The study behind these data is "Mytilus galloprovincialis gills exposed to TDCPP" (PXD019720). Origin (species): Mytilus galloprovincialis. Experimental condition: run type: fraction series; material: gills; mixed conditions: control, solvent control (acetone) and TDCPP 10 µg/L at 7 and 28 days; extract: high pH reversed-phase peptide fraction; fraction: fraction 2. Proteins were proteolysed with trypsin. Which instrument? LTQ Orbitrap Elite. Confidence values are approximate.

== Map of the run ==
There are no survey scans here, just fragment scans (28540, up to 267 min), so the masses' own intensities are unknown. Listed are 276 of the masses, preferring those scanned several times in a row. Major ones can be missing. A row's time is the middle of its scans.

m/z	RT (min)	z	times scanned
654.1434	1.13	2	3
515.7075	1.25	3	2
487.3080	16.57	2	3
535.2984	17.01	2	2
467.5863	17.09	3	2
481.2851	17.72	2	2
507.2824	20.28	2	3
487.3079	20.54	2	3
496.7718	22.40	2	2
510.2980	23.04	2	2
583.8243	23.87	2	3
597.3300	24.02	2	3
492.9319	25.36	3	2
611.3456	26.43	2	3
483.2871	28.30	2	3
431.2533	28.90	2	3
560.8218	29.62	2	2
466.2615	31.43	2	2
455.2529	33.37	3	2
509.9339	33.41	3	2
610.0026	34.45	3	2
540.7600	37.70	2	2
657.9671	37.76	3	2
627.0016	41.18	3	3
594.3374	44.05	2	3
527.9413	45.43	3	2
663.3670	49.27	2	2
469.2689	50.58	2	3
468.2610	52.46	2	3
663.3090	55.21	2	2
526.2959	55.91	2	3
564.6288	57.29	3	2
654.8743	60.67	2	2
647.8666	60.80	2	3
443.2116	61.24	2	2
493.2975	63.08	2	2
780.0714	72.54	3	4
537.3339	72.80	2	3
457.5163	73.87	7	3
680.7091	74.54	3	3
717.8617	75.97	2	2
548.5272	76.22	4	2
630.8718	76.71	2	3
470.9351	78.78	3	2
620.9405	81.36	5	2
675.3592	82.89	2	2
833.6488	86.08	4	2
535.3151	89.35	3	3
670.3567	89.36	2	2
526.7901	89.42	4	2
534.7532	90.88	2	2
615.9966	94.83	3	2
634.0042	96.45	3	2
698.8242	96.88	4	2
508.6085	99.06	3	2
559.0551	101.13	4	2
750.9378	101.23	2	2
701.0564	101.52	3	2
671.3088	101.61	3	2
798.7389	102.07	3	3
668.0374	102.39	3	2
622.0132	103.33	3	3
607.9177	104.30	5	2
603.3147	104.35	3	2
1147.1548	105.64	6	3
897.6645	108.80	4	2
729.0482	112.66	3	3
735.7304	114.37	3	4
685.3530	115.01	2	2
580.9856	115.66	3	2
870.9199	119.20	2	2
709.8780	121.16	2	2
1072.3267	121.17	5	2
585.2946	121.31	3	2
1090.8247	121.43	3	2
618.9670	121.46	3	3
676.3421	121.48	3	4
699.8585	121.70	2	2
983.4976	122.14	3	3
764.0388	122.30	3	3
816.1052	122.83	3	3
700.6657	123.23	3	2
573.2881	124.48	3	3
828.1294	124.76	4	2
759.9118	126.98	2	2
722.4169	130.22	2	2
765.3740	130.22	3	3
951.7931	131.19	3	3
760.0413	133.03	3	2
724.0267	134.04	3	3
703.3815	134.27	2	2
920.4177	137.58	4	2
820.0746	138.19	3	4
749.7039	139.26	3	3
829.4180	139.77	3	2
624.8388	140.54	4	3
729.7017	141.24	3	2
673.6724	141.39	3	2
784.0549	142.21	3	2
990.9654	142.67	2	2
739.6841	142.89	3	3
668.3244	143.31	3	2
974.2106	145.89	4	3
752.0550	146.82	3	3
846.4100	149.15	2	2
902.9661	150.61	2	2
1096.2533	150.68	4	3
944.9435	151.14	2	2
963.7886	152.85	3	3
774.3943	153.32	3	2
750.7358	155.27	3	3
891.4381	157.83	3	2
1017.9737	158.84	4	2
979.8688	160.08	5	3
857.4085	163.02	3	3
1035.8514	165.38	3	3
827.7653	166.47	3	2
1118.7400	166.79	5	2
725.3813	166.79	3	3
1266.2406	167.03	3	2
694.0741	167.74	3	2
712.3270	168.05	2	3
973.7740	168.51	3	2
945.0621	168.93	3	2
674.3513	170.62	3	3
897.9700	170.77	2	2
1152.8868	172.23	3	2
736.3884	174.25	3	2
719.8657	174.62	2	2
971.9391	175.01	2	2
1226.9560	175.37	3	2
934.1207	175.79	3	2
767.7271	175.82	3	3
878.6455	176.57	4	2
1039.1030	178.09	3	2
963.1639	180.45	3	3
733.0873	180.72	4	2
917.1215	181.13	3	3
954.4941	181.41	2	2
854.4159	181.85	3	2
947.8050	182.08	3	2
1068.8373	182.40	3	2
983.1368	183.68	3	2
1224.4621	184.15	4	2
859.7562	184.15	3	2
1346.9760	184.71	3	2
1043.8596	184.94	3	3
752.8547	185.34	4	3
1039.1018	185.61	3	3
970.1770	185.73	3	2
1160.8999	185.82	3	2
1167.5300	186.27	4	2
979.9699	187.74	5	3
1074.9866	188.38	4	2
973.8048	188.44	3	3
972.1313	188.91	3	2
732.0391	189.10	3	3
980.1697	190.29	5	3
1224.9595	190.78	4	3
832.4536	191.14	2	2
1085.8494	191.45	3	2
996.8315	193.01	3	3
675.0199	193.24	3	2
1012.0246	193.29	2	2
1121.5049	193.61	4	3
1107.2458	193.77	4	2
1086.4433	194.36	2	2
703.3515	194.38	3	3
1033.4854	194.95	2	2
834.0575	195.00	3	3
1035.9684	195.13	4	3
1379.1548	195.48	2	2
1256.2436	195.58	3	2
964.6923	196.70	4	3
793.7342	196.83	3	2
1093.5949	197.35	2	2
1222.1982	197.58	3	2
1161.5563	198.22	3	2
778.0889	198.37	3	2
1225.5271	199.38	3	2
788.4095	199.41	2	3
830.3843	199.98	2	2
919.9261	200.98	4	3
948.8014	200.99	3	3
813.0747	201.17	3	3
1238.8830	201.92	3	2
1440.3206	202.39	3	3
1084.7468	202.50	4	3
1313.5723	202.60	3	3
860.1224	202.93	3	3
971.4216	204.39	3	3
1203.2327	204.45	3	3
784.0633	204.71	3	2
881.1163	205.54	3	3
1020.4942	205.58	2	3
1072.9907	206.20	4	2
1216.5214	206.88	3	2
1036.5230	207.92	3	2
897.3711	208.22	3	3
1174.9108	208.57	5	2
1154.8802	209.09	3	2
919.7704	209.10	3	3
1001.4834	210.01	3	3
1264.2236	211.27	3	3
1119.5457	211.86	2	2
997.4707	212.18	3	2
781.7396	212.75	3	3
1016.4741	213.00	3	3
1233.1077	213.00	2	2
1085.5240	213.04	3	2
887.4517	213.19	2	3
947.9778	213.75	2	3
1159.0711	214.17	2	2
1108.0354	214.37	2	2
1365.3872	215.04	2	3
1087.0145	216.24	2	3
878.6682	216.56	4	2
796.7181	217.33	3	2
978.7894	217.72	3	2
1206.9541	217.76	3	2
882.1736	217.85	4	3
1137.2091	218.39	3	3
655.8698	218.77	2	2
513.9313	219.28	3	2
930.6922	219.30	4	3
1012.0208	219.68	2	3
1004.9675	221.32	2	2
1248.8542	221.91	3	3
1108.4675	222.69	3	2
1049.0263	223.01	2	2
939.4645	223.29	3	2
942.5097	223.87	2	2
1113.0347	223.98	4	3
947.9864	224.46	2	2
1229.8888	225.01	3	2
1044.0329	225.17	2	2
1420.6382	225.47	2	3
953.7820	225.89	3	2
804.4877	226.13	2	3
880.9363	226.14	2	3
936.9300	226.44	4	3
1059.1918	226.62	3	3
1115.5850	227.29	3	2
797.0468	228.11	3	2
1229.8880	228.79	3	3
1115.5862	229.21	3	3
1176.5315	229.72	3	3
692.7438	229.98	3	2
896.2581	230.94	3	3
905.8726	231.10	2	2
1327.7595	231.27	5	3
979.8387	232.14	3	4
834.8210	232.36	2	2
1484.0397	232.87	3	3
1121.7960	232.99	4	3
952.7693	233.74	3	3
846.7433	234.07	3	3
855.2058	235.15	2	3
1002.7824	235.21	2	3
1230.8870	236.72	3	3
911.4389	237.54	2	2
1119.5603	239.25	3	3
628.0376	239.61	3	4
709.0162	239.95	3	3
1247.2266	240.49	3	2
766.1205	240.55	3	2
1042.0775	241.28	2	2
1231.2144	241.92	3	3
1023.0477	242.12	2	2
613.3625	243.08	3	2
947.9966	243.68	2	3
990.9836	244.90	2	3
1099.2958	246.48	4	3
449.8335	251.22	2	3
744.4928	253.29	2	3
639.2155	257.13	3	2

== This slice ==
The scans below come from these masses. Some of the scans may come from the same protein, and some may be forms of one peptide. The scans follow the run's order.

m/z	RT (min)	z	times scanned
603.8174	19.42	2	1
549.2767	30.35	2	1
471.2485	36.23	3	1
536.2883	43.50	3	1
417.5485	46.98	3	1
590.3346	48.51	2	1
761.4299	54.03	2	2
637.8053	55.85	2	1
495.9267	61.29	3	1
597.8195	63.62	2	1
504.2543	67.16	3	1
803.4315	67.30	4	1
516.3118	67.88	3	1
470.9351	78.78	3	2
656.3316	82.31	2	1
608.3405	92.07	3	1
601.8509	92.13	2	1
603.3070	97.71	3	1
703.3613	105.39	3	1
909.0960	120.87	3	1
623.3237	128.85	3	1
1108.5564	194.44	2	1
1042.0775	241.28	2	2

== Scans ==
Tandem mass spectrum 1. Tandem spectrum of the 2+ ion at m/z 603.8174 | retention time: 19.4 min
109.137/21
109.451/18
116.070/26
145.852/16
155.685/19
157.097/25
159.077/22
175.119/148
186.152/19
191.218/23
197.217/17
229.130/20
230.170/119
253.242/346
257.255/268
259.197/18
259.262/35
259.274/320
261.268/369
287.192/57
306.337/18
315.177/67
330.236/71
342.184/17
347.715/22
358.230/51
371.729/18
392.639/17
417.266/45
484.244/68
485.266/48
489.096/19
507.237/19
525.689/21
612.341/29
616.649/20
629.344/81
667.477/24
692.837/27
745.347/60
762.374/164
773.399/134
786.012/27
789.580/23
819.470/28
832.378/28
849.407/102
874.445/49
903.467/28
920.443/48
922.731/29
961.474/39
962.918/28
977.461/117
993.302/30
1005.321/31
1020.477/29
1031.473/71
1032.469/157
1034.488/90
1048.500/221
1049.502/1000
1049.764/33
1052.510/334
Matched peaks:
| m/z | ion |
|---|---|
| 175.119 | y1 +R |
| 762.374 | y8 |
| 849.407 | y9 +S |
| 920.443 | y10 +A |
| 287.192 | b1 +(tmt)-G |
| 358.230 | b2 +A |
| 629.344 | b5 +SPS |
| 773.399 | b7 +SG |
| 874.445 | b8 +T |
| 961.474 | b9 +S |
| 229.130 | y2-NH3 |
| 315.177 | y3-H2O |
| 745.347 | y8-NH3 |
| 832.378 | y9-NH3 |
| 259.197 | a1 |
| 330.236 | a2 |
| 417.266 | a3 |
| 230.170 | cleaved tag |
Assignment: (tmt)-GASPSSGTSAR, 99%
Source protein: Polycystin 2 (MGAL_10B002191, A0A8B6EJ51)

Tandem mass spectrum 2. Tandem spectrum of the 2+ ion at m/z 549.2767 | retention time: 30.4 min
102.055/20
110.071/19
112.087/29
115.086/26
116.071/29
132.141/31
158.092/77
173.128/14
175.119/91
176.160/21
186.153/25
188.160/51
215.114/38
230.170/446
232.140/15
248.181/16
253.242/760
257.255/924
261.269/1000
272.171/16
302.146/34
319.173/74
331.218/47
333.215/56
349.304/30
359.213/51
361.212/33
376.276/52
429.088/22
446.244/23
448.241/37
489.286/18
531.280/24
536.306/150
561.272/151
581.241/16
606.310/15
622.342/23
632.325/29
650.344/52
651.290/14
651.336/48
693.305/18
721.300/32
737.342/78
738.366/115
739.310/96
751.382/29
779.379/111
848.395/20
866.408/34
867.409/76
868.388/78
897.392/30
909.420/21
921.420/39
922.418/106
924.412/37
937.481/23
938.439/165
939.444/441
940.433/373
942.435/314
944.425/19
Matched peaks:
| m/z | ion |
|---|---|
| 175.119 | y1 +R |
| 232.140 | y2 +G |
| 319.173 | y3 +S |
| 737.342 | y7 |
| 361.212 | b1 +(tmt)-M |
| 448.241 | b2 +S |
| 650.344 | b4 +TT |
| 779.379 | b5 +E |
| 866.408 | b6 +S |
| 158.092 | y1-NH3 |
| 215.114 | y2-NH3 |
| 302.146 | y3-NH3 |
| 531.280 | b3-H2O |
| 632.325 | b4-H2O |
| 848.395 | b6-H2O |
| 333.215 | a1 |
| 622.342 | a4 |
| 751.382 | a5 |
| 102.055 | imm(E) |
| 112.087 | imm(R-NH3) |
| 230.170 | cleaved tag |
Assignment: (tmt)-MSTTESGR, 90%
Source protein: Zonadhesin (MGAL_10B036615, A0A8B6D481)

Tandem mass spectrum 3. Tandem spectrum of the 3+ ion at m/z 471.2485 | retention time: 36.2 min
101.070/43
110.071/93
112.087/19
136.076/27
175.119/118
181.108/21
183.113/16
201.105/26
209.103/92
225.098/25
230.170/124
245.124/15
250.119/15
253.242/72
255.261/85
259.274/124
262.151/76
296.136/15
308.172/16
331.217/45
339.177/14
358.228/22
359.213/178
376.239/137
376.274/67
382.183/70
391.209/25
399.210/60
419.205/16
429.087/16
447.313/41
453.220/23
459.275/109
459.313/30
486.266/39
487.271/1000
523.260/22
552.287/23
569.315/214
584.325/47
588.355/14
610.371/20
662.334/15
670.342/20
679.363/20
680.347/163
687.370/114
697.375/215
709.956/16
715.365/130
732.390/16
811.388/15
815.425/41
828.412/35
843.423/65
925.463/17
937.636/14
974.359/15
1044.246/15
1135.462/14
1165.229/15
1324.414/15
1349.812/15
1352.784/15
Matched peaks:
| m/z | ion |
|---|---|
| 175.119 | y1 +R |
| 262.151 | y2 +S |
| 399.210 | y3 +H |
| 569.315 | y5 +VA |
| 697.375 | y6 +Q |
| 828.412 | y7 +M |
| 925.463 | y8 +P |
| 359.213 | b1 +(tmt)-E |
| 487.271 | b2 +Q |
| 584.325 | b3 +P |
| 715.365 | b4 +M |
| 843.423 | b5 +Q |
| 245.124 | y2-NH3 |
| 382.183 | y3-NH3 |
| 453.220 | y4-NH3 |
| 552.287 | y5-NH3 |
| 679.363 | y6-H2O |
| 680.347 | y6-NH3 |
| 811.388 | y7-NH3 |
| 331.217 | a1 |
| 459.275 | a2 |
| 687.370 | a4 |
| 815.425 | a5 |
| 181.108 | int. AH-CO |
| 209.103 | int. AH |
| 225.098 | int. HS |
| 296.136 | int. AHS |
| 308.172 | int. VAH |
| 101.070 | imm(Q) |
| 110.071 | imm(H) |
| 112.087 | imm(R-NH3) |
| 230.170 | cleaved tag |
Assignment: (tmt)-EQPMQVAHSR, 99%
Source protein: Tektin (MGAL_10B026084, A0A8B6GHQ1)

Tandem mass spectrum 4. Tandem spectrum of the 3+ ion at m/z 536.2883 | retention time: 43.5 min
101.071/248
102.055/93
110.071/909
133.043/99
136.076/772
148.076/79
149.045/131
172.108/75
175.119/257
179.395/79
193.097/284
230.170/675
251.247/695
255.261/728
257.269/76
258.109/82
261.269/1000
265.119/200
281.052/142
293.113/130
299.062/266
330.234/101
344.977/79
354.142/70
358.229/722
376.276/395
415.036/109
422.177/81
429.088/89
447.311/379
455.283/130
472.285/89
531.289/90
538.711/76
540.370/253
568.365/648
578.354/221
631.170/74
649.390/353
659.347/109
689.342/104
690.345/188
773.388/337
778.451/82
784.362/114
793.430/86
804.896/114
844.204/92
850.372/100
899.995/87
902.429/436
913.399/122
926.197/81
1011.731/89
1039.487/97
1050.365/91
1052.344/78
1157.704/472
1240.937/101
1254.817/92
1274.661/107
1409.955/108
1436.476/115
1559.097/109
Matched peaks:
| m/z | ion |
|---|---|
| 175.119 | y1 +R |
| 531.289 | y4 +ELN |
| 659.347 | y5 +Q |
| 773.388 | y6 +N |
| 902.429 | y7 +E |
| 1039.487 | y8 +H |
| 358.229 | b1 +(tmt)-Q |
| 455.283 | b2 +P |
| 568.365 | b3 +L |
| 330.234 | a1 |
| 540.370 | a3 |
| 101.071 | imm(Q) |
| 102.055 | imm(E) |
| 110.071 | imm(H) |
| 230.170 | cleaved tag |
Assignment: (tmt)-QPLHENQELNR, 99%
Source protein: Uncharacterized protein (MGAL_10B082936, A0A8B6E430)

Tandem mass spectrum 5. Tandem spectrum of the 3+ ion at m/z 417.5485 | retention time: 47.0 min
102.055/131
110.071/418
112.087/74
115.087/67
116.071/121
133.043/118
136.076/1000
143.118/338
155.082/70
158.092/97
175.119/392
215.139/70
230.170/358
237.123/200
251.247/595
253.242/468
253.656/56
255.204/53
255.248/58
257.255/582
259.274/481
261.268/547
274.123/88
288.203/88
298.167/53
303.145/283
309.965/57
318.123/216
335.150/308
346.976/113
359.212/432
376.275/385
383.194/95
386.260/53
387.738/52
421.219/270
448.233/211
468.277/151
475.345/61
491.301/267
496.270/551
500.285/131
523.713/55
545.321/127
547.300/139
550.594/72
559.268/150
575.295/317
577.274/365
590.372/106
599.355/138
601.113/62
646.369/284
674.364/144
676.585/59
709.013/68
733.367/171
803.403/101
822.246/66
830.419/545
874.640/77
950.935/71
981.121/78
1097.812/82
Matched peaks:
| m/z | ion |
|---|---|
| 175.119 | y1 +R |
| 335.150 | y2 +C(cam) |
| 448.233 | y3 +L |
| 577.274 | y4 +E |
| 733.367 | y6 +GV |
| 830.419 | y7 +P |
| 421.219 | b3 +TYR |
| 575.295 | b5 +PG |
| 674.364 | b6 +V |
| 803.403 | b7 +E |
| 158.092 | y1-NH3 |
| 318.123 | y2-NH3 |
| 559.268 | y4-H2O |
| 237.123 | a2 |
| 547.300 | a5 |
| 646.369 | a6 |
| 383.194 | int. PGVE |
| 102.055 | imm(E) |
| 112.087 | imm(R-NH3) |
| 133.043 | imm(C(cam)) |
| 136.076 | imm(Y) |
Assignment: TYRPGVELC(cam)R, 99%
Source protein: Tektin (MGAL_10B089700, A0A8B6FPY5)

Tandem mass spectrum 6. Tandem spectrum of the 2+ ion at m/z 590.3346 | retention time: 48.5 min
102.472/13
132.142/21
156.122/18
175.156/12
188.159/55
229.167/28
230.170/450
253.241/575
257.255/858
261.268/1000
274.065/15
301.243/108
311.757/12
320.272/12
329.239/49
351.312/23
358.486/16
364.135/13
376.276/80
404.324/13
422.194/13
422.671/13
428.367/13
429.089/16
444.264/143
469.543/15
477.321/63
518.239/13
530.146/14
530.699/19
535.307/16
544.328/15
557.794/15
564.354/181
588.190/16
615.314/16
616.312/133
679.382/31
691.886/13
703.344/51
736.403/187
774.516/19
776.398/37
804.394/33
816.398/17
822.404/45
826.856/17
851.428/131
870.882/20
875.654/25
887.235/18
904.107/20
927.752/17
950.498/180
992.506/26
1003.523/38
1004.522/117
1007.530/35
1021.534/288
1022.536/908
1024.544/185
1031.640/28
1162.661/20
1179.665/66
Matched peaks:
| m/z | ion |
|---|---|
| 376.276 | y1 +K(tmt) |
| 477.321 | y2 +T |
| 564.354 | y3 +S |
| 679.382 | y4 +D |
| 736.403 | y5 +G |
| 851.428 | y6 +D |
| 329.239 | b1 +(tmt)-V |
| 444.264 | b2 +D |
| 616.312 | b4 +GD |
| 703.344 | b5 +S |
| 804.394 | b6 +T |
| 301.243 | a1 |
| 776.398 | a6 |
| 1179.665 | prec |
| 230.170 | cleaved tag |
Assignment: (tmt)-VDGDSTK(tmt), 99%
Source protein: Alpha-galactosidase (MGAL_10B030164, A0A8B6FIB0)

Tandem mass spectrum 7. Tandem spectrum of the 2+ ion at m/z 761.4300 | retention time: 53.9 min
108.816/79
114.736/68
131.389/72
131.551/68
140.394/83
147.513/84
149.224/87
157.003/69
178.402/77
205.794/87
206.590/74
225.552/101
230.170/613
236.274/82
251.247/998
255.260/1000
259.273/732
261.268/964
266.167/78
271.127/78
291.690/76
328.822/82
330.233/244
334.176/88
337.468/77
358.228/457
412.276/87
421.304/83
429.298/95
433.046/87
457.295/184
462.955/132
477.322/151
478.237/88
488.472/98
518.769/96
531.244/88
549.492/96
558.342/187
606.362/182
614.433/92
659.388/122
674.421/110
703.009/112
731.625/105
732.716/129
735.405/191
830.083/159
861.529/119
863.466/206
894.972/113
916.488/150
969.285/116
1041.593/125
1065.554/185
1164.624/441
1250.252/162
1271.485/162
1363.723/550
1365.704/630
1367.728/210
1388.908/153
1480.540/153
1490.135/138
Matched peaks:
| m/z | ion |
|---|---|
| 477.322 | y2 +TK(tmt) |
| 606.362 | y3 +E |
| 735.405 | y4 +E |
| 863.466 | y5 +Q |
| 1065.554 | y7 +TT |
| 1164.624 | y8 +V |
| 358.228 | b1 +(tmt)-Q |
| 457.295 | b2 +V |
| 558.342 | b3 +T |
| 659.388 | b4 +T |
| 916.488 | b6 +QE |
| 330.233 | a1 |
| 429.298 | a2 |
| 230.170 | cleaved tag |
Assignment: (tmt)-QVTTQEETK(tmt), 99%
Source protein: 5'-AMP-activated protein kinase subunit beta-1 (MGAL_10B085667, A0A8B6BQ82)

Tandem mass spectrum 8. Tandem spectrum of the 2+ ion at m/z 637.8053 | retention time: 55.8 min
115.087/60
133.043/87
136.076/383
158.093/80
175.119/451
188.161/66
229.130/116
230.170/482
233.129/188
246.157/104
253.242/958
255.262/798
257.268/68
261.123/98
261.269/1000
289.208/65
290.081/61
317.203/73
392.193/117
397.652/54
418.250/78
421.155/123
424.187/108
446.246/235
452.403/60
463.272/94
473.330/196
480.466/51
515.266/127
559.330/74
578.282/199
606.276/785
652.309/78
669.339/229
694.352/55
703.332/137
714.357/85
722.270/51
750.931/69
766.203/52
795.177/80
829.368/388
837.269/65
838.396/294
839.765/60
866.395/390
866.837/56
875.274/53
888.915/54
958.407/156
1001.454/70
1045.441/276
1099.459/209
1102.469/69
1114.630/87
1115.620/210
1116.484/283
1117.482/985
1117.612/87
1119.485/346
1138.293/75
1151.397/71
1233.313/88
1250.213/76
Matched peaks:
| m/z | ion |
|---|---|
| 175.119 | y1 +R |
| 246.157 | y2 +A |
| 669.339 | y5 +PYY |
| 829.368 | y6 +C(cam) |
| 958.407 | y7 +E |
| 317.203 | b1 +(tmt)-S |
| 446.246 | b2 +E |
| 606.276 | b3 +C(cam) |
| 703.332 | b4 +P |
| 866.395 | b5 +Y |
| 158.093 | y1-NH3 |
| 229.130 | y2-NH3 |
| 392.193 | y3-NH3 |
| 652.309 | y5-NH3 |
| 289.208 | a1 |
| 418.250 | a2 |
| 578.282 | a3 |
| 838.396 | a5 |
| 421.155 | int. C(cam)PY |
| 424.187 | int. PYY |
| 133.043 | imm(C(cam)) |
| 136.076 | imm(Y) |
| 230.170 | cleaved tag |
Assignment: (tmt)-SEC(cam)PYYAR, 99%
Source protein: Malate dehydrogenase, cytoplasmic (MGAL_10B021662, A0A8B6C578)

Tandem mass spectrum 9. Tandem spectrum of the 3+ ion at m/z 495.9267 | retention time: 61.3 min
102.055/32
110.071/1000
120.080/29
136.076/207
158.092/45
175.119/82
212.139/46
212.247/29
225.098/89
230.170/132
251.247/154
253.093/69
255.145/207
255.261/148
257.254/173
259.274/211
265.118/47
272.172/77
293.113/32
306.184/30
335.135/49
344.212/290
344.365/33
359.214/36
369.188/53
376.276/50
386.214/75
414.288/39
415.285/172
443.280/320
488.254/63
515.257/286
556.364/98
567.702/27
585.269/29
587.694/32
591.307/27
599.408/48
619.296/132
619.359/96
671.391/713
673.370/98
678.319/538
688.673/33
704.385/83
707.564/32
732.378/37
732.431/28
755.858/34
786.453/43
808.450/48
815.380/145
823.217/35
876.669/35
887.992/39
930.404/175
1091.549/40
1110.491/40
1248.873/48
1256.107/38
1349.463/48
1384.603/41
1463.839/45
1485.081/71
Matched peaks:
| m/z | ion |
|---|---|
| 175.119 | y1 +R |
| 272.172 | y2 +P |
| 386.214 | y3 +N |
| 515.257 | y4 +E |
| 678.319 | y5 +Y |
| 815.380 | y6 +H |
| 930.404 | y7 +D |
| 344.212 | b1 +(tmt)-N |
| 443.280 | b2 +V |
| 556.364 | b3 +I |
| 671.391 | b4 +D |
| 808.450 | b5 +H |
| 158.092 | y1-NH3 |
| 255.145 | y2-NH3 |
| 369.188 | y3-NH3 |
| 415.285 | a2 |
| 225.098 | int. DH-CO |
| 253.093 | int. DH |
| 265.118 | int. YE-CO |
| 293.113 | int. YE |
| 102.055 | imm(E) |
| 110.071 | imm(H) |
| 136.076 | imm(Y) |
| 230.170 | cleaved tag |
Assignment: (tmt)-NVIDHYENPR, 99%
Source protein: Iron-sulfur cluster assembly enzyme ISCU (MGAL_10B042676, A0A8B6FDW2)

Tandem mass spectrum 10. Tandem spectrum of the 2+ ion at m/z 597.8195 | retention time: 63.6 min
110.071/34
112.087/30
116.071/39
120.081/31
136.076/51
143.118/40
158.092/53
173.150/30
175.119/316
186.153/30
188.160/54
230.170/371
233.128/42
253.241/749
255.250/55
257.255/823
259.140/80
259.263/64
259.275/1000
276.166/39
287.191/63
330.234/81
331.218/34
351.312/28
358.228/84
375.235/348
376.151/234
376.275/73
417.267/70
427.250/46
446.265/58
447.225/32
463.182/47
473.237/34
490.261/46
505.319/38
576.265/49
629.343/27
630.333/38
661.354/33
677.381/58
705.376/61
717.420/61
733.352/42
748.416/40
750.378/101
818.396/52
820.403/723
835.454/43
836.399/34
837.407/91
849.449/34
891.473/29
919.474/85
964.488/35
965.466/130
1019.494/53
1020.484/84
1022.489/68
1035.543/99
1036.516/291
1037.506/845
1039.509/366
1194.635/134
Matched peaks:
| m/z | ion |
|---|---|
| 175.119 | y1 +R |
| 276.166 | y2 +T |
| 375.235 | y3 +V |
| 490.261 | y4 +D |
| 750.378 | y6 +PY |
| 837.407 | y7 +S |
| 287.191 | b1 +(tmt)-G |
| 358.228 | b2 +A |
| 705.376 | b5 +SPY |
| 820.403 | b6 +D |
| 919.474 | b7 +V |
| 158.092 | y1-NH3 |
| 259.140 | y2-NH3 |
| 473.237 | y4-NH3 |
| 733.352 | y6-NH3 |
| 427.250 | b3-H2O |
| 330.234 | a2 |
| 417.267 | a3 |
| 677.381 | a5 |
| 891.473 | a7 |
| 1194.635 | prec |
| 376.151 | int. PYD |
| 463.182 | int. SPYD |
| 576.265 | int. PYDVT |
| 112.087 | imm(R-NH3) |
| 136.076 | imm(Y) |
| 230.170 | cleaved tag |
Assignment: (tmt)-GASPYDVTR, 99%
Source protein: Poly [ADP-ribose] polymerase (MGAL_10B032600, A0A8B6CYA7)

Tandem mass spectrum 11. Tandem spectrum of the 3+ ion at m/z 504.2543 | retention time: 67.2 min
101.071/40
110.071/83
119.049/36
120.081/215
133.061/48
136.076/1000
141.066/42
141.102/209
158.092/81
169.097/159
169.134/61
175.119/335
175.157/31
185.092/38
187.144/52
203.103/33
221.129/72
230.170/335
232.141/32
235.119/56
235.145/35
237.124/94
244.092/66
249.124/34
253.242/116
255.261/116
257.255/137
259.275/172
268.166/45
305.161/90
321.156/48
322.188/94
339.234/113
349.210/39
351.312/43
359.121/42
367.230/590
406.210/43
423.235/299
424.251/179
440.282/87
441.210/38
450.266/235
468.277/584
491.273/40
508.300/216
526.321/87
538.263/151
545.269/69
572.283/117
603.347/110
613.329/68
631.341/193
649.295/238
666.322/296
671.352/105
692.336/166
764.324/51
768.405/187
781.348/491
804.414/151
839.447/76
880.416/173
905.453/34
Matched peaks:
| m/z | ion |
|---|---|
| 175.119 | y1 +R |
| 322.188 | y2 +F |
| 423.235 | y3 +T |
| 538.263 | y4 +D |
| 666.322 | y5 +Q |
| 781.348 | y6 +D |
| 880.416 | y7 +V |
| 367.230 | b1 +(tmt)-H |
| 468.277 | b2 +T |
| 631.341 | b3 +Y |
| 158.092 | y1-NH3 |
| 305.161 | y2-NH3 |
| 406.210 | y3-NH3 |
| 649.295 | y5-NH3 |
| 764.324 | y6-NH3 |
| 450.266 | b2-H2O |
| 613.329 | b3-H2O |
| 339.234 | a1 |
| 440.282 | a2 |
| 603.347 | a3 |
| 221.129 | int. TF-CO |
| 244.092 | int. DQ |
| 249.124 | int. TF |
| 359.121 | int. DQD |
| 101.071 | imm(Q) |
| 110.071 | imm(H) |
| 120.081 | imm(F) |
| 136.076 | imm(Y) |
| 230.170 | cleaved tag |
Assignment: (tmt)-HTYVDQDTFR, 99%
Source protein: protein-glutamine gamma-glutamyltransferase (MGAL_10B019005, A0A8B6HHP6)

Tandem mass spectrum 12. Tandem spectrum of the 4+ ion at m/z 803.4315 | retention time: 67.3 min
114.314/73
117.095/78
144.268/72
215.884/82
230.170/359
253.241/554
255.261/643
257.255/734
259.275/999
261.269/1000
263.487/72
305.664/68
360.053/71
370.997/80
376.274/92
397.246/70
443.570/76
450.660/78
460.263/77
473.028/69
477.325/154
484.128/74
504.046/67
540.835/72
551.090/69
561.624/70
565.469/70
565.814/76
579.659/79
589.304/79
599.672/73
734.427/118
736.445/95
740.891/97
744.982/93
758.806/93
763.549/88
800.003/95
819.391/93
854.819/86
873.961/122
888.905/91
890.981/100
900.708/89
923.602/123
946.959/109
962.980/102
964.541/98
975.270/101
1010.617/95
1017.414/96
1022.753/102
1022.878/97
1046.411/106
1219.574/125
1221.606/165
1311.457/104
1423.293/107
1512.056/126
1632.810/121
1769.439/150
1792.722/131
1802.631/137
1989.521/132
Matched peaks:
| m/z | ion |
|---|---|
| 376.274 | y1 +K(tmt) |
| 477.325 | y2 +T |
| 734.427 | y4 +QE |
| 1221.606 | y8 |
| 460.263 | b2 +(tmt)-TE |
| 589.304 | b3 +E |
| 819.391 | b5 +TE |
| 1632.810 | b10 |
| 230.170 | cleaved tag |
Assignment: (tmt)-TEETETK(tmt)EPEK(tmt)EETQQETK(tmt), 90%
Source protein: 5'-AMP-activated protein kinase subunit beta-1 (MGAL_10B085667, A0A8B6BQ82)

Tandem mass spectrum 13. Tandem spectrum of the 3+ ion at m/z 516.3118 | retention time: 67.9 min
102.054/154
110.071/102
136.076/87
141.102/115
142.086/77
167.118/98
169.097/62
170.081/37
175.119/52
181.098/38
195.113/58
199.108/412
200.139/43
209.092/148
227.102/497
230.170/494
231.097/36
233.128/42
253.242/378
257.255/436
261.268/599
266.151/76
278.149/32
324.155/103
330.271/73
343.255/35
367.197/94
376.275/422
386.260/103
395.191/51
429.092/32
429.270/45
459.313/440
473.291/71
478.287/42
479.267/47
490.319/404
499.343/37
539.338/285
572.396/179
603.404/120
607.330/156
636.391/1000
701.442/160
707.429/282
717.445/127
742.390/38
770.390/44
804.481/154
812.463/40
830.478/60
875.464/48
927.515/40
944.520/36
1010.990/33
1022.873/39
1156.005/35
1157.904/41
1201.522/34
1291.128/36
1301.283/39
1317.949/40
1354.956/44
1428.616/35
Matched peaks:
| m/z | ion |
|---|---|
| 376.275 | y1 +K(tmt) |
| 490.319 | y2 +N |
| 603.404 | y3 +L |
| 717.445 | y4 +N |
| 459.313 | b2 +TK(tmt) |
| 572.396 | b3 +L |
| 701.442 | b4 +E |
| 830.478 | b5 +E |
| 944.520 | b6 +N |
| 473.291 | y2-NH3 |
| 479.267 | y6-H2O²⁺ |
| 812.463 | b5-H2O |
| 102.054 | imm(E) |
| 230.170 | cleaved tag |
Assignment: TK(tmt)LEENLNK(tmt), 99%
Source protein: Tektin (MGAL_10B089700, A0A8B6FPY5)

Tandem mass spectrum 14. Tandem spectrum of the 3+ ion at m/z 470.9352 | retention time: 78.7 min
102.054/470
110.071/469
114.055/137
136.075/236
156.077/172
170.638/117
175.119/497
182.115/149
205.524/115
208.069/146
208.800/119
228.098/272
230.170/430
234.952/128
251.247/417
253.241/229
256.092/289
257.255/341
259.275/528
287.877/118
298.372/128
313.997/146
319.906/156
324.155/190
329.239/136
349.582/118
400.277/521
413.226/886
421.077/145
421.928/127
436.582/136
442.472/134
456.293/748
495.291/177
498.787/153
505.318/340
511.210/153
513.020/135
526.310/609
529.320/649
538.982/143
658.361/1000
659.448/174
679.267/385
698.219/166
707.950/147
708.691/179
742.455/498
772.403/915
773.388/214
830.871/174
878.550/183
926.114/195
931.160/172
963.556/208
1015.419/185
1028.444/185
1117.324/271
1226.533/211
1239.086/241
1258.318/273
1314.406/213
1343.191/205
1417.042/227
Matched peaks:
| m/z | ion |
|---|---|
| 175.119 | y1 +R |
| 413.226 | y3 +HT |
| 526.310 | y4 +L |
| 329.239 | b1 +(tmt)-V |
| 400.277 | b2 +A |
| 529.320 | b3 +E |
| 658.361 | b4 +E |
| 772.403 | b5 +N |
| 102.054 | imm(E) |
| 110.071 | imm(H) |
| 230.170 | cleaved tag |
Assignment: (tmt)-VAEENLLHTR, 99%
Source protein: Uncharacterized protein (MGAL_10B073562, A0A8B6CQ38)

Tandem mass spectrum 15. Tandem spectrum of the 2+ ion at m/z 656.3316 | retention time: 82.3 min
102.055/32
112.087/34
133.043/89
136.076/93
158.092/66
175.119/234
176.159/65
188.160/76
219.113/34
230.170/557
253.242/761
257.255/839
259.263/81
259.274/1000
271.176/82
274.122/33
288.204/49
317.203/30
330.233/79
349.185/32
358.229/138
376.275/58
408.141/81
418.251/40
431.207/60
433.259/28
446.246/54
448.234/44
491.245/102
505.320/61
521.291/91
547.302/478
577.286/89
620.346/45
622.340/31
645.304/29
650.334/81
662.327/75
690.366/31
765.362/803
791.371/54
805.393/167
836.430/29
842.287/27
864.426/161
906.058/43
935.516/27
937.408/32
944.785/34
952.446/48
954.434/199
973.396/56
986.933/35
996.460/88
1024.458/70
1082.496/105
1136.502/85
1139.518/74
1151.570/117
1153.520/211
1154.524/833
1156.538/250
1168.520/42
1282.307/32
Matched peaks:
| m/z | ion |
|---|---|
| 175.119 | y1 +R |
| 288.204 | y2 +I |
| 448.234 | y3 +C(cam) |
| 547.302 | y4 +V |
| 662.327 | y5 +D |
| 791.371 | y6 +E |
| 954.434 | y7 +Y |
| 358.229 | b1 +(tmt)-Q |
| 521.291 | b2 +Y |
| 650.334 | b3 +E |
| 765.362 | b4 +D |
| 864.426 | b5 +V |
| 1024.458 | b6 +C(cam) |
| 158.092 | y1-NH3 |
| 271.176 | y2-NH3 |
| 431.207 | y3-NH3 |
| 645.304 | y5-NH3 |
| 937.408 | y7-NH3 |
| 330.233 | a1 |
| 622.340 | a3 |
| 836.430 | a5 |
| 996.460 | a6 |
| 408.141 | int. YED |
| 102.055 | imm(E) |
| 112.087 | imm(R-NH3) |
| 133.043 | imm(C(cam)) |
| 136.076 | imm(Y) |
| 230.170 | cleaved tag |
Assignment: (tmt)-QYEDVC(cam)IR, 99%
Source protein: RETREG1-3/ARL6IP-like N-terminal reticulon-homology domain-containing protein (MGAL_10B037416, A0A8B6GE75)

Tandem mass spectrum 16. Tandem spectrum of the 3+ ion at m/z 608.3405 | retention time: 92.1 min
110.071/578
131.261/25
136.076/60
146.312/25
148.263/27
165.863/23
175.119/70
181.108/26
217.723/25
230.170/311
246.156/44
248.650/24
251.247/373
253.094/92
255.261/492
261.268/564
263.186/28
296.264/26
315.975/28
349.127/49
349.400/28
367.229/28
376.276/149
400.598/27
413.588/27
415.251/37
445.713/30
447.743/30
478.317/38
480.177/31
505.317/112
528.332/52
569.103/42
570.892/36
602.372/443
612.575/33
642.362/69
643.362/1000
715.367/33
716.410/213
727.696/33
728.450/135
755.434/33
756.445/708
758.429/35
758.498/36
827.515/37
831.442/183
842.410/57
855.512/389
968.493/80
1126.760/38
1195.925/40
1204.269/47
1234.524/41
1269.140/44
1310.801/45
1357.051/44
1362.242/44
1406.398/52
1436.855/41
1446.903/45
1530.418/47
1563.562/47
Matched peaks:
| m/z | ion |
|---|---|
| 376.276 | y1 +K(tmt) |
| 505.317 | y2 +E |
| 602.372 | y3 +P |
| 716.410 | y4 +N |
| 831.442 | y5 +D |
| 968.493 | y6 +H |
| 415.251 | b2 +(tmt)-QG |
| 528.332 | b3 +I |
| 643.362 | b4 +D |
| 756.445 | b5 +L |
| 855.512 | b6 +V |
| 715.367 | b11-H2O²⁺ |
| 728.450 | a5 |
| 827.515 | a6 |
| 253.094 | int. HD |
| 110.071 | imm(H) |
| 230.170 | cleaved tag |
Assignment: (tmt)-QGIDLVHDNPEK(tmt), 99%
Source protein: Tektin (MGAL_10B026084, A0A8B6GHQ1)

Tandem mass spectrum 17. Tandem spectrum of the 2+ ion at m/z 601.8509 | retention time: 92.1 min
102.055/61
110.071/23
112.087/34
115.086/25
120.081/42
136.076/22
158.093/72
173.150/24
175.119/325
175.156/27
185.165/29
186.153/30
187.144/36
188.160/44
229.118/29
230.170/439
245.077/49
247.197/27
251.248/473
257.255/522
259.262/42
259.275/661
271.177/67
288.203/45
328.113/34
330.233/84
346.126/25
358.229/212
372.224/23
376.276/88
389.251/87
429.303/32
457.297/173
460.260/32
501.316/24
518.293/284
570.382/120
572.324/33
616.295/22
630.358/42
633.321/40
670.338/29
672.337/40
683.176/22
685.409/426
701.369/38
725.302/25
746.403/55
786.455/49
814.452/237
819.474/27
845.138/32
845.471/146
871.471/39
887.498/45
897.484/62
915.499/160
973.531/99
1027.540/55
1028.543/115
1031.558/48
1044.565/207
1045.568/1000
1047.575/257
Matched peaks:
| m/z | ion |
|---|---|
| 175.119 | y1 +R |
| 288.203 | y2 +L |
| 389.251 | y3 +T |
| 518.293 | y4 +E |
| 633.321 | y5 +D |
| 746.403 | y6 +I |
| 845.471 | y7 +V |
| 358.229 | b1 +(tmt)-Q |
| 457.297 | b2 +V |
| 570.382 | b3 +I |
| 685.409 | b4 +D |
| 814.452 | b5 +E |
| 915.499 | b6 +T |
| 158.093 | y1-NH3 |
| 271.177 | y2-NH3 |
| 372.224 | y3-NH3 |
| 616.295 | y5-NH3 |
| 897.484 | b6-H2O |
| 330.233 | a1 |
| 429.303 | a2 |
| 786.455 | a5 |
| 887.498 | a6 |
| 328.113 | int. DET-H2O |
| 346.126 | int. DET |
| 102.055 | imm(E) |
| 112.087 | imm(R-NH3) |
| 230.170 | cleaved tag |
Assignment: (tmt)-QVIDETLR, 99%
Source protein: Cytochrome P450, family 20, subfamily A (MGAL_10B066262, A0A8B6EUB2)

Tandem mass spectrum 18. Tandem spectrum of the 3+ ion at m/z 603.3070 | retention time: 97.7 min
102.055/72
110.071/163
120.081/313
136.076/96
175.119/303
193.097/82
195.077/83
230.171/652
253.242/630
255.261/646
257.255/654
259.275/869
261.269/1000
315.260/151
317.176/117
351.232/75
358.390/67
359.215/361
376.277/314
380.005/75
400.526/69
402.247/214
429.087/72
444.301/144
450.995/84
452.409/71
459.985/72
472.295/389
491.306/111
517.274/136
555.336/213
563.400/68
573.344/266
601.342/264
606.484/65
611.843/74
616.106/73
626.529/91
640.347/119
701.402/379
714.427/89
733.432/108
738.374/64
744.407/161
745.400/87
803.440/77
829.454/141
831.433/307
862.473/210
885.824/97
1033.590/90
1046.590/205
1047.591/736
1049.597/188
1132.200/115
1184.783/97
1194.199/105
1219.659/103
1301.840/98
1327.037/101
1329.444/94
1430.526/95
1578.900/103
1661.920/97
Matched peaks:
| m/z | ion |
|---|---|
| 175.119 | y1 +R |
| 402.247 | y3 +NL |
| 517.274 | y4 +D |
| 744.407 | y6 +NI |
| 831.433 | y7 +S |
| 359.215 | b1 +(tmt)-E |
| 472.295 | b2 +I |
| 573.344 | b3 +T |
| 701.402 | b4 +Q |
| 555.336 | b3-H2O |
| 444.301 | a2 |
| 102.055 | imm(E) |
| 230.171 | cleaved tag |
Assignment: (tmt)-EITQM(ox)ESNIDNLR, 99%
Source protein: Tektin (MGAL_10B089700, A0A8B6FPY5)

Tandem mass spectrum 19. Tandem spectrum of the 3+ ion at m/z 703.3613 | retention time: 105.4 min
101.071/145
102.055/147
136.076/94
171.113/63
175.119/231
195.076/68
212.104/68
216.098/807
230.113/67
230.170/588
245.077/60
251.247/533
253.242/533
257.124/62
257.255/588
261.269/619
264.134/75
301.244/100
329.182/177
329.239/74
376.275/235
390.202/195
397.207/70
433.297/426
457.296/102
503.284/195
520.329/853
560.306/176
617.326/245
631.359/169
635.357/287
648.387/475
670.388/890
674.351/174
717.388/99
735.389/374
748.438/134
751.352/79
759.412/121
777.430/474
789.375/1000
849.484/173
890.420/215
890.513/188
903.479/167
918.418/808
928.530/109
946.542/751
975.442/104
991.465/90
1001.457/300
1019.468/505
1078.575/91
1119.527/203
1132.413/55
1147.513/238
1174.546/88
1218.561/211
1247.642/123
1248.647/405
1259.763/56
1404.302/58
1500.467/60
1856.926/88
Matched peaks:
| m/z | ion |
|---|---|
| 376.275 | y1 +K(tmt) |
| 433.297 | y2 +G |
| 520.329 | y3 +S |
| 648.387 | y4 +Q |
| 777.430 | y5 +E |
| 890.513 | y6 +L |
| 390.202 | b1 +(tmt)-C(cam) |
| 503.284 | b2 +I |
| 560.306 | b3 +G |
| 617.326 | b4 +G |
| 674.351 | b5 +G |
| 789.375 | b6 +D |
| 918.418 | b7 +E |
| 1019.468 | b8 +T |
| 1147.513 | b9 +Q |
| 1218.561 | b10 +A |
| 631.359 | y4-NH3 |
| 759.412 | y5-H2O |
| 1001.457 | b8-H2O |
| 890.420 | a7 |
| 991.465 | a8 |
| 1119.527 | a9 |
| 171.113 | int. IG |
| 212.104 | int. TQ-H2O |
| 216.098 | int. QS |
| 230.113 | int. TQ |
| 245.077 | int. DE |
| 101.071 | imm(Q) |
| 102.055 | imm(E) |
| 230.170 | cleaved tag |
Assignment: (tmt)-C(cam)IGGGDETQALEQSGK(tmt), 99%
Source protein: Glutaredoxin 3 (MGAL_10B007503, A0A8B6F9G8)

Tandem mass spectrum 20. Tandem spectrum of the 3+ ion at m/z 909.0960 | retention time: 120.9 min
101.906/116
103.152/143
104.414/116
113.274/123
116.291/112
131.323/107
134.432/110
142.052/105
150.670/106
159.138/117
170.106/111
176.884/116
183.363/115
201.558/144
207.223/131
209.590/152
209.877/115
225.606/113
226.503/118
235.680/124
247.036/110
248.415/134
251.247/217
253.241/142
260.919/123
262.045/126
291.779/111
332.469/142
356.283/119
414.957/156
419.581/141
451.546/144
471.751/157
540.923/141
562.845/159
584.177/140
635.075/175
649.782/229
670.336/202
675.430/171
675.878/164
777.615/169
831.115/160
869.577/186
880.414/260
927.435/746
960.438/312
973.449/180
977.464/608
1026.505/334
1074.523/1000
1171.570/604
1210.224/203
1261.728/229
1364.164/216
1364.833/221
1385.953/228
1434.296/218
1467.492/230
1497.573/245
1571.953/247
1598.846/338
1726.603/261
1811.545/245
Matched peaks:
| m/z | ion |
|---|---|
| 880.414 | y8 |
| 977.464 | y9 +P |
| 1074.523 | y10 +P |
| 1171.570 | y11 +P |
| 670.336 | b4 |
| 927.435 | b6 +QE |
| 1026.505 | b7 +V |
| 960.438 | y9-NH3 |
Assignment: (tmt)-GYGYQEVHDEFPPPPEASTGYR, 90%
Source protein: Lipoma-prefererred partner (MGAL_10B071696, A0A8B6C583)

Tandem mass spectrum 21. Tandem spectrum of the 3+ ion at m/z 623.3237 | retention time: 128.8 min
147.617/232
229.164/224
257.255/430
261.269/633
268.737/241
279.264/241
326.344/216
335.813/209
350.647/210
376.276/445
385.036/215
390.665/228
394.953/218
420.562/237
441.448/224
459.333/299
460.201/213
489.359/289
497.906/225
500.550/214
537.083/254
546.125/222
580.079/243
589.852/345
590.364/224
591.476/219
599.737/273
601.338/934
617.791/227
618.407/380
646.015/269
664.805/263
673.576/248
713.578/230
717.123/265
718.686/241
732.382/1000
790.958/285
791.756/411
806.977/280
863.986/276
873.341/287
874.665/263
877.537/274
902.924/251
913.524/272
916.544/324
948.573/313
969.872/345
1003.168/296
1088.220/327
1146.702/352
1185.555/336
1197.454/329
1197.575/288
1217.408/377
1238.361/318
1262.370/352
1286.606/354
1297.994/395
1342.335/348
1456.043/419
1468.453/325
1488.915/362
Matched peaks:
| m/z | ion |
|---|---|
| 376.276 | y1 +K(tmt) |
| 489.359 | y2 +I |
| 618.407 | y3 +E |
| 601.338 | b3 +(tmt)-ELE |
| 732.382 | b4 +M |
Assignment: (tmt)-ELEMVDGSC(cam)EIK(tmt), 70%; or anything else, 30%
Source protein: protein-glutamine gamma-glutamyltransferase (MGAL_10B019005, A0A8B6HHP6), if the peptide is right

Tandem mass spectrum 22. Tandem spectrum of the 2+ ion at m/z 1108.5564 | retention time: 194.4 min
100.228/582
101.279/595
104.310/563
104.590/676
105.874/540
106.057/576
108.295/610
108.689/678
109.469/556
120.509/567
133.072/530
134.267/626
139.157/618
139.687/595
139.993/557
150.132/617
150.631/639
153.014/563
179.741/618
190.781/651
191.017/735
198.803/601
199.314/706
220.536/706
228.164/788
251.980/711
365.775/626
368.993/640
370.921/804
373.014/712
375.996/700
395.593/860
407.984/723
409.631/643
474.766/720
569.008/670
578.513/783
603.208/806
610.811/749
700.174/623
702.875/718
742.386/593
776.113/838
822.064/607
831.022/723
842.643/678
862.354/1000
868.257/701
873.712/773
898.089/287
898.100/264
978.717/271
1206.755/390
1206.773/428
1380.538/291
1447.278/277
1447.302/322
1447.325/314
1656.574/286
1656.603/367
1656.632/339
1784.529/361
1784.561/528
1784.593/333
Matched peaks: no assignments
Assignment: unknown

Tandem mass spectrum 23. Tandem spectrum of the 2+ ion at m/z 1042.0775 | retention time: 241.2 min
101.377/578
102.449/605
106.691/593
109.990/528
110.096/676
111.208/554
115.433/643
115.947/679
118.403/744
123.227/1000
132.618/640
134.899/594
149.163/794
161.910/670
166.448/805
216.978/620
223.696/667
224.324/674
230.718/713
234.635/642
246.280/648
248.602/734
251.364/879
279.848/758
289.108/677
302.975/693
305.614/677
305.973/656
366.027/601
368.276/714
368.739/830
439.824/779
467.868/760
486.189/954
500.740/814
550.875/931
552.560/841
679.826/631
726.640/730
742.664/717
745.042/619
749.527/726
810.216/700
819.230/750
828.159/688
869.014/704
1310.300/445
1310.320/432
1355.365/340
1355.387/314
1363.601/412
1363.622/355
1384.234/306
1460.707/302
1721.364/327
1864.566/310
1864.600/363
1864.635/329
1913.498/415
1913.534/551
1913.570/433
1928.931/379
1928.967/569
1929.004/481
Matched peaks: no assignments
Assignment: unidentified

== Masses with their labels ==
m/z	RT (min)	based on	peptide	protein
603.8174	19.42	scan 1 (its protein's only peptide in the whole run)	(tmt)-GASPSSGTSAR	Polycystin 2 (A0A8B6EJ51) (rests on one peptide)
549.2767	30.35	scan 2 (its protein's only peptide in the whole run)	(tmt)-MSTTESGR	Zonadhesin (A0A8B6D481) (rests on one peptide)
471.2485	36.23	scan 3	(tmt)-EQPMQVAHSR	Tektin (A0A8B6GHQ1)
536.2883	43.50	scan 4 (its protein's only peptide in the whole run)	(tmt)-QPLHENQELNR	Uncharacterized protein (A0A8B6E430) (rests on one peptide)
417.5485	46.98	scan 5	TYRPGVELC(cam)R	Tektin (A0A8B6FPY5)
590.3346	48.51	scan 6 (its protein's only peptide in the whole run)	(tmt)-VDGDSTK(tmt)	Alpha-galactosidase (A0A8B6FIB0) (rests on one peptide)
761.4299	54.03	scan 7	(tmt)-QVTTQEETK(tmt)	5'-AMP-activated protein kinase subunit beta-1 (A0A8B6BQ82)
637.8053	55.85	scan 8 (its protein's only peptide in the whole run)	(tmt)-SEC(cam)PYYAR	Malate dehydrogenase, cytoplasmic (A0A8B6C578) (rests on one peptide)
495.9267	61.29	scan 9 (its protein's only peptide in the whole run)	(tmt)-NVIDHYENPR	Iron-sulfur cluster assembly enzyme ISCU (A0A8B6FDW2) (rests on one peptide)
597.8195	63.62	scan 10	(tmt)-GASPYDVTR	Poly [ADP-ribose] polymerase (A0A8B6CYA7)
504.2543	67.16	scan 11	(tmt)-HTYVDQDTFR	protein-glutamine gamma-glutamyltransferase (A0A8B6HHP6)
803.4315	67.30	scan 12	(tmt)-TEETETK(tmt)EPEK(tmt)EETQQETK(tmt)	5'-AMP-activated protein kinase subunit beta-1 (A0A8B6BQ82)
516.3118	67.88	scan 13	TK(tmt)LEENLNK(tmt)	Tektin (A0A8B6FPY5)
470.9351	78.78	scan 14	(tmt)-VAEENLLHTR	Uncharacterized protein (A0A8B6CQ38)
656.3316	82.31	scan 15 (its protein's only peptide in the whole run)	(tmt)-QYEDVC(cam)IR	RETREG1-3/ARL6IP-like N-terminal reticulon-homology domain-containing protein (A0A8B6GE75) (rests on one peptide)
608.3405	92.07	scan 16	(tmt)-QGIDLVHDNPEK(tmt)	Tektin (A0A8B6GHQ1)
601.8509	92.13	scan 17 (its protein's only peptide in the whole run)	(tmt)-QVIDETLR	Cytochrome P450, family 20, subfamily A (A0A8B6EUB2) (rests on one peptide)
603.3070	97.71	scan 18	(tmt)-EITQM(ox)ESNIDNLR	Tektin (A0A8B6FPY5)
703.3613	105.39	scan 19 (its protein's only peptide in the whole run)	(tmt)-C(cam)IGGGDETQALEQSGK(tmt)	Glutaredoxin 3 (A0A8B6F9G8) (rests on one peptide)
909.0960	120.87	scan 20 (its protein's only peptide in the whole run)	(tmt)-GYGYQEVHDEFPPPPEASTGYR	Lipoma-prefererred partner (A0A8B6C583) (rests on one peptide)
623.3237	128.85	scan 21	(tmt)-ELEMVDGSC(cam)EIK(tmt) (uncertain)	protein-glutamine gamma-glutamyltransferase (A0A8B6HHP6), if the peptide is right
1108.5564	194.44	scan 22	unknown	-
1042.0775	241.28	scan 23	unknown	-

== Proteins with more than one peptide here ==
- Scans 3 and 16: 2 peptides of Tektin (MGAL_10B026084, A0A8B6GHQ1). These scans cover residues 258-269 and 442-451 of its 541 residues.
- Scans 5, 13 and 18: 3 peptides of Tektin (MGAL_10B089700, A0A8B6FPY5). These scans cover residues 318-326, 330-342 and 363-372 of its 449 residues.
- Scans 7 and 12: 2 peptides of 5'-AMP-activated protein kinase subunit beta-1 (MGAL_10B085667, A0A8B6BQ82). These scans cover residues 185-193 and 249-267 of its 347 residues.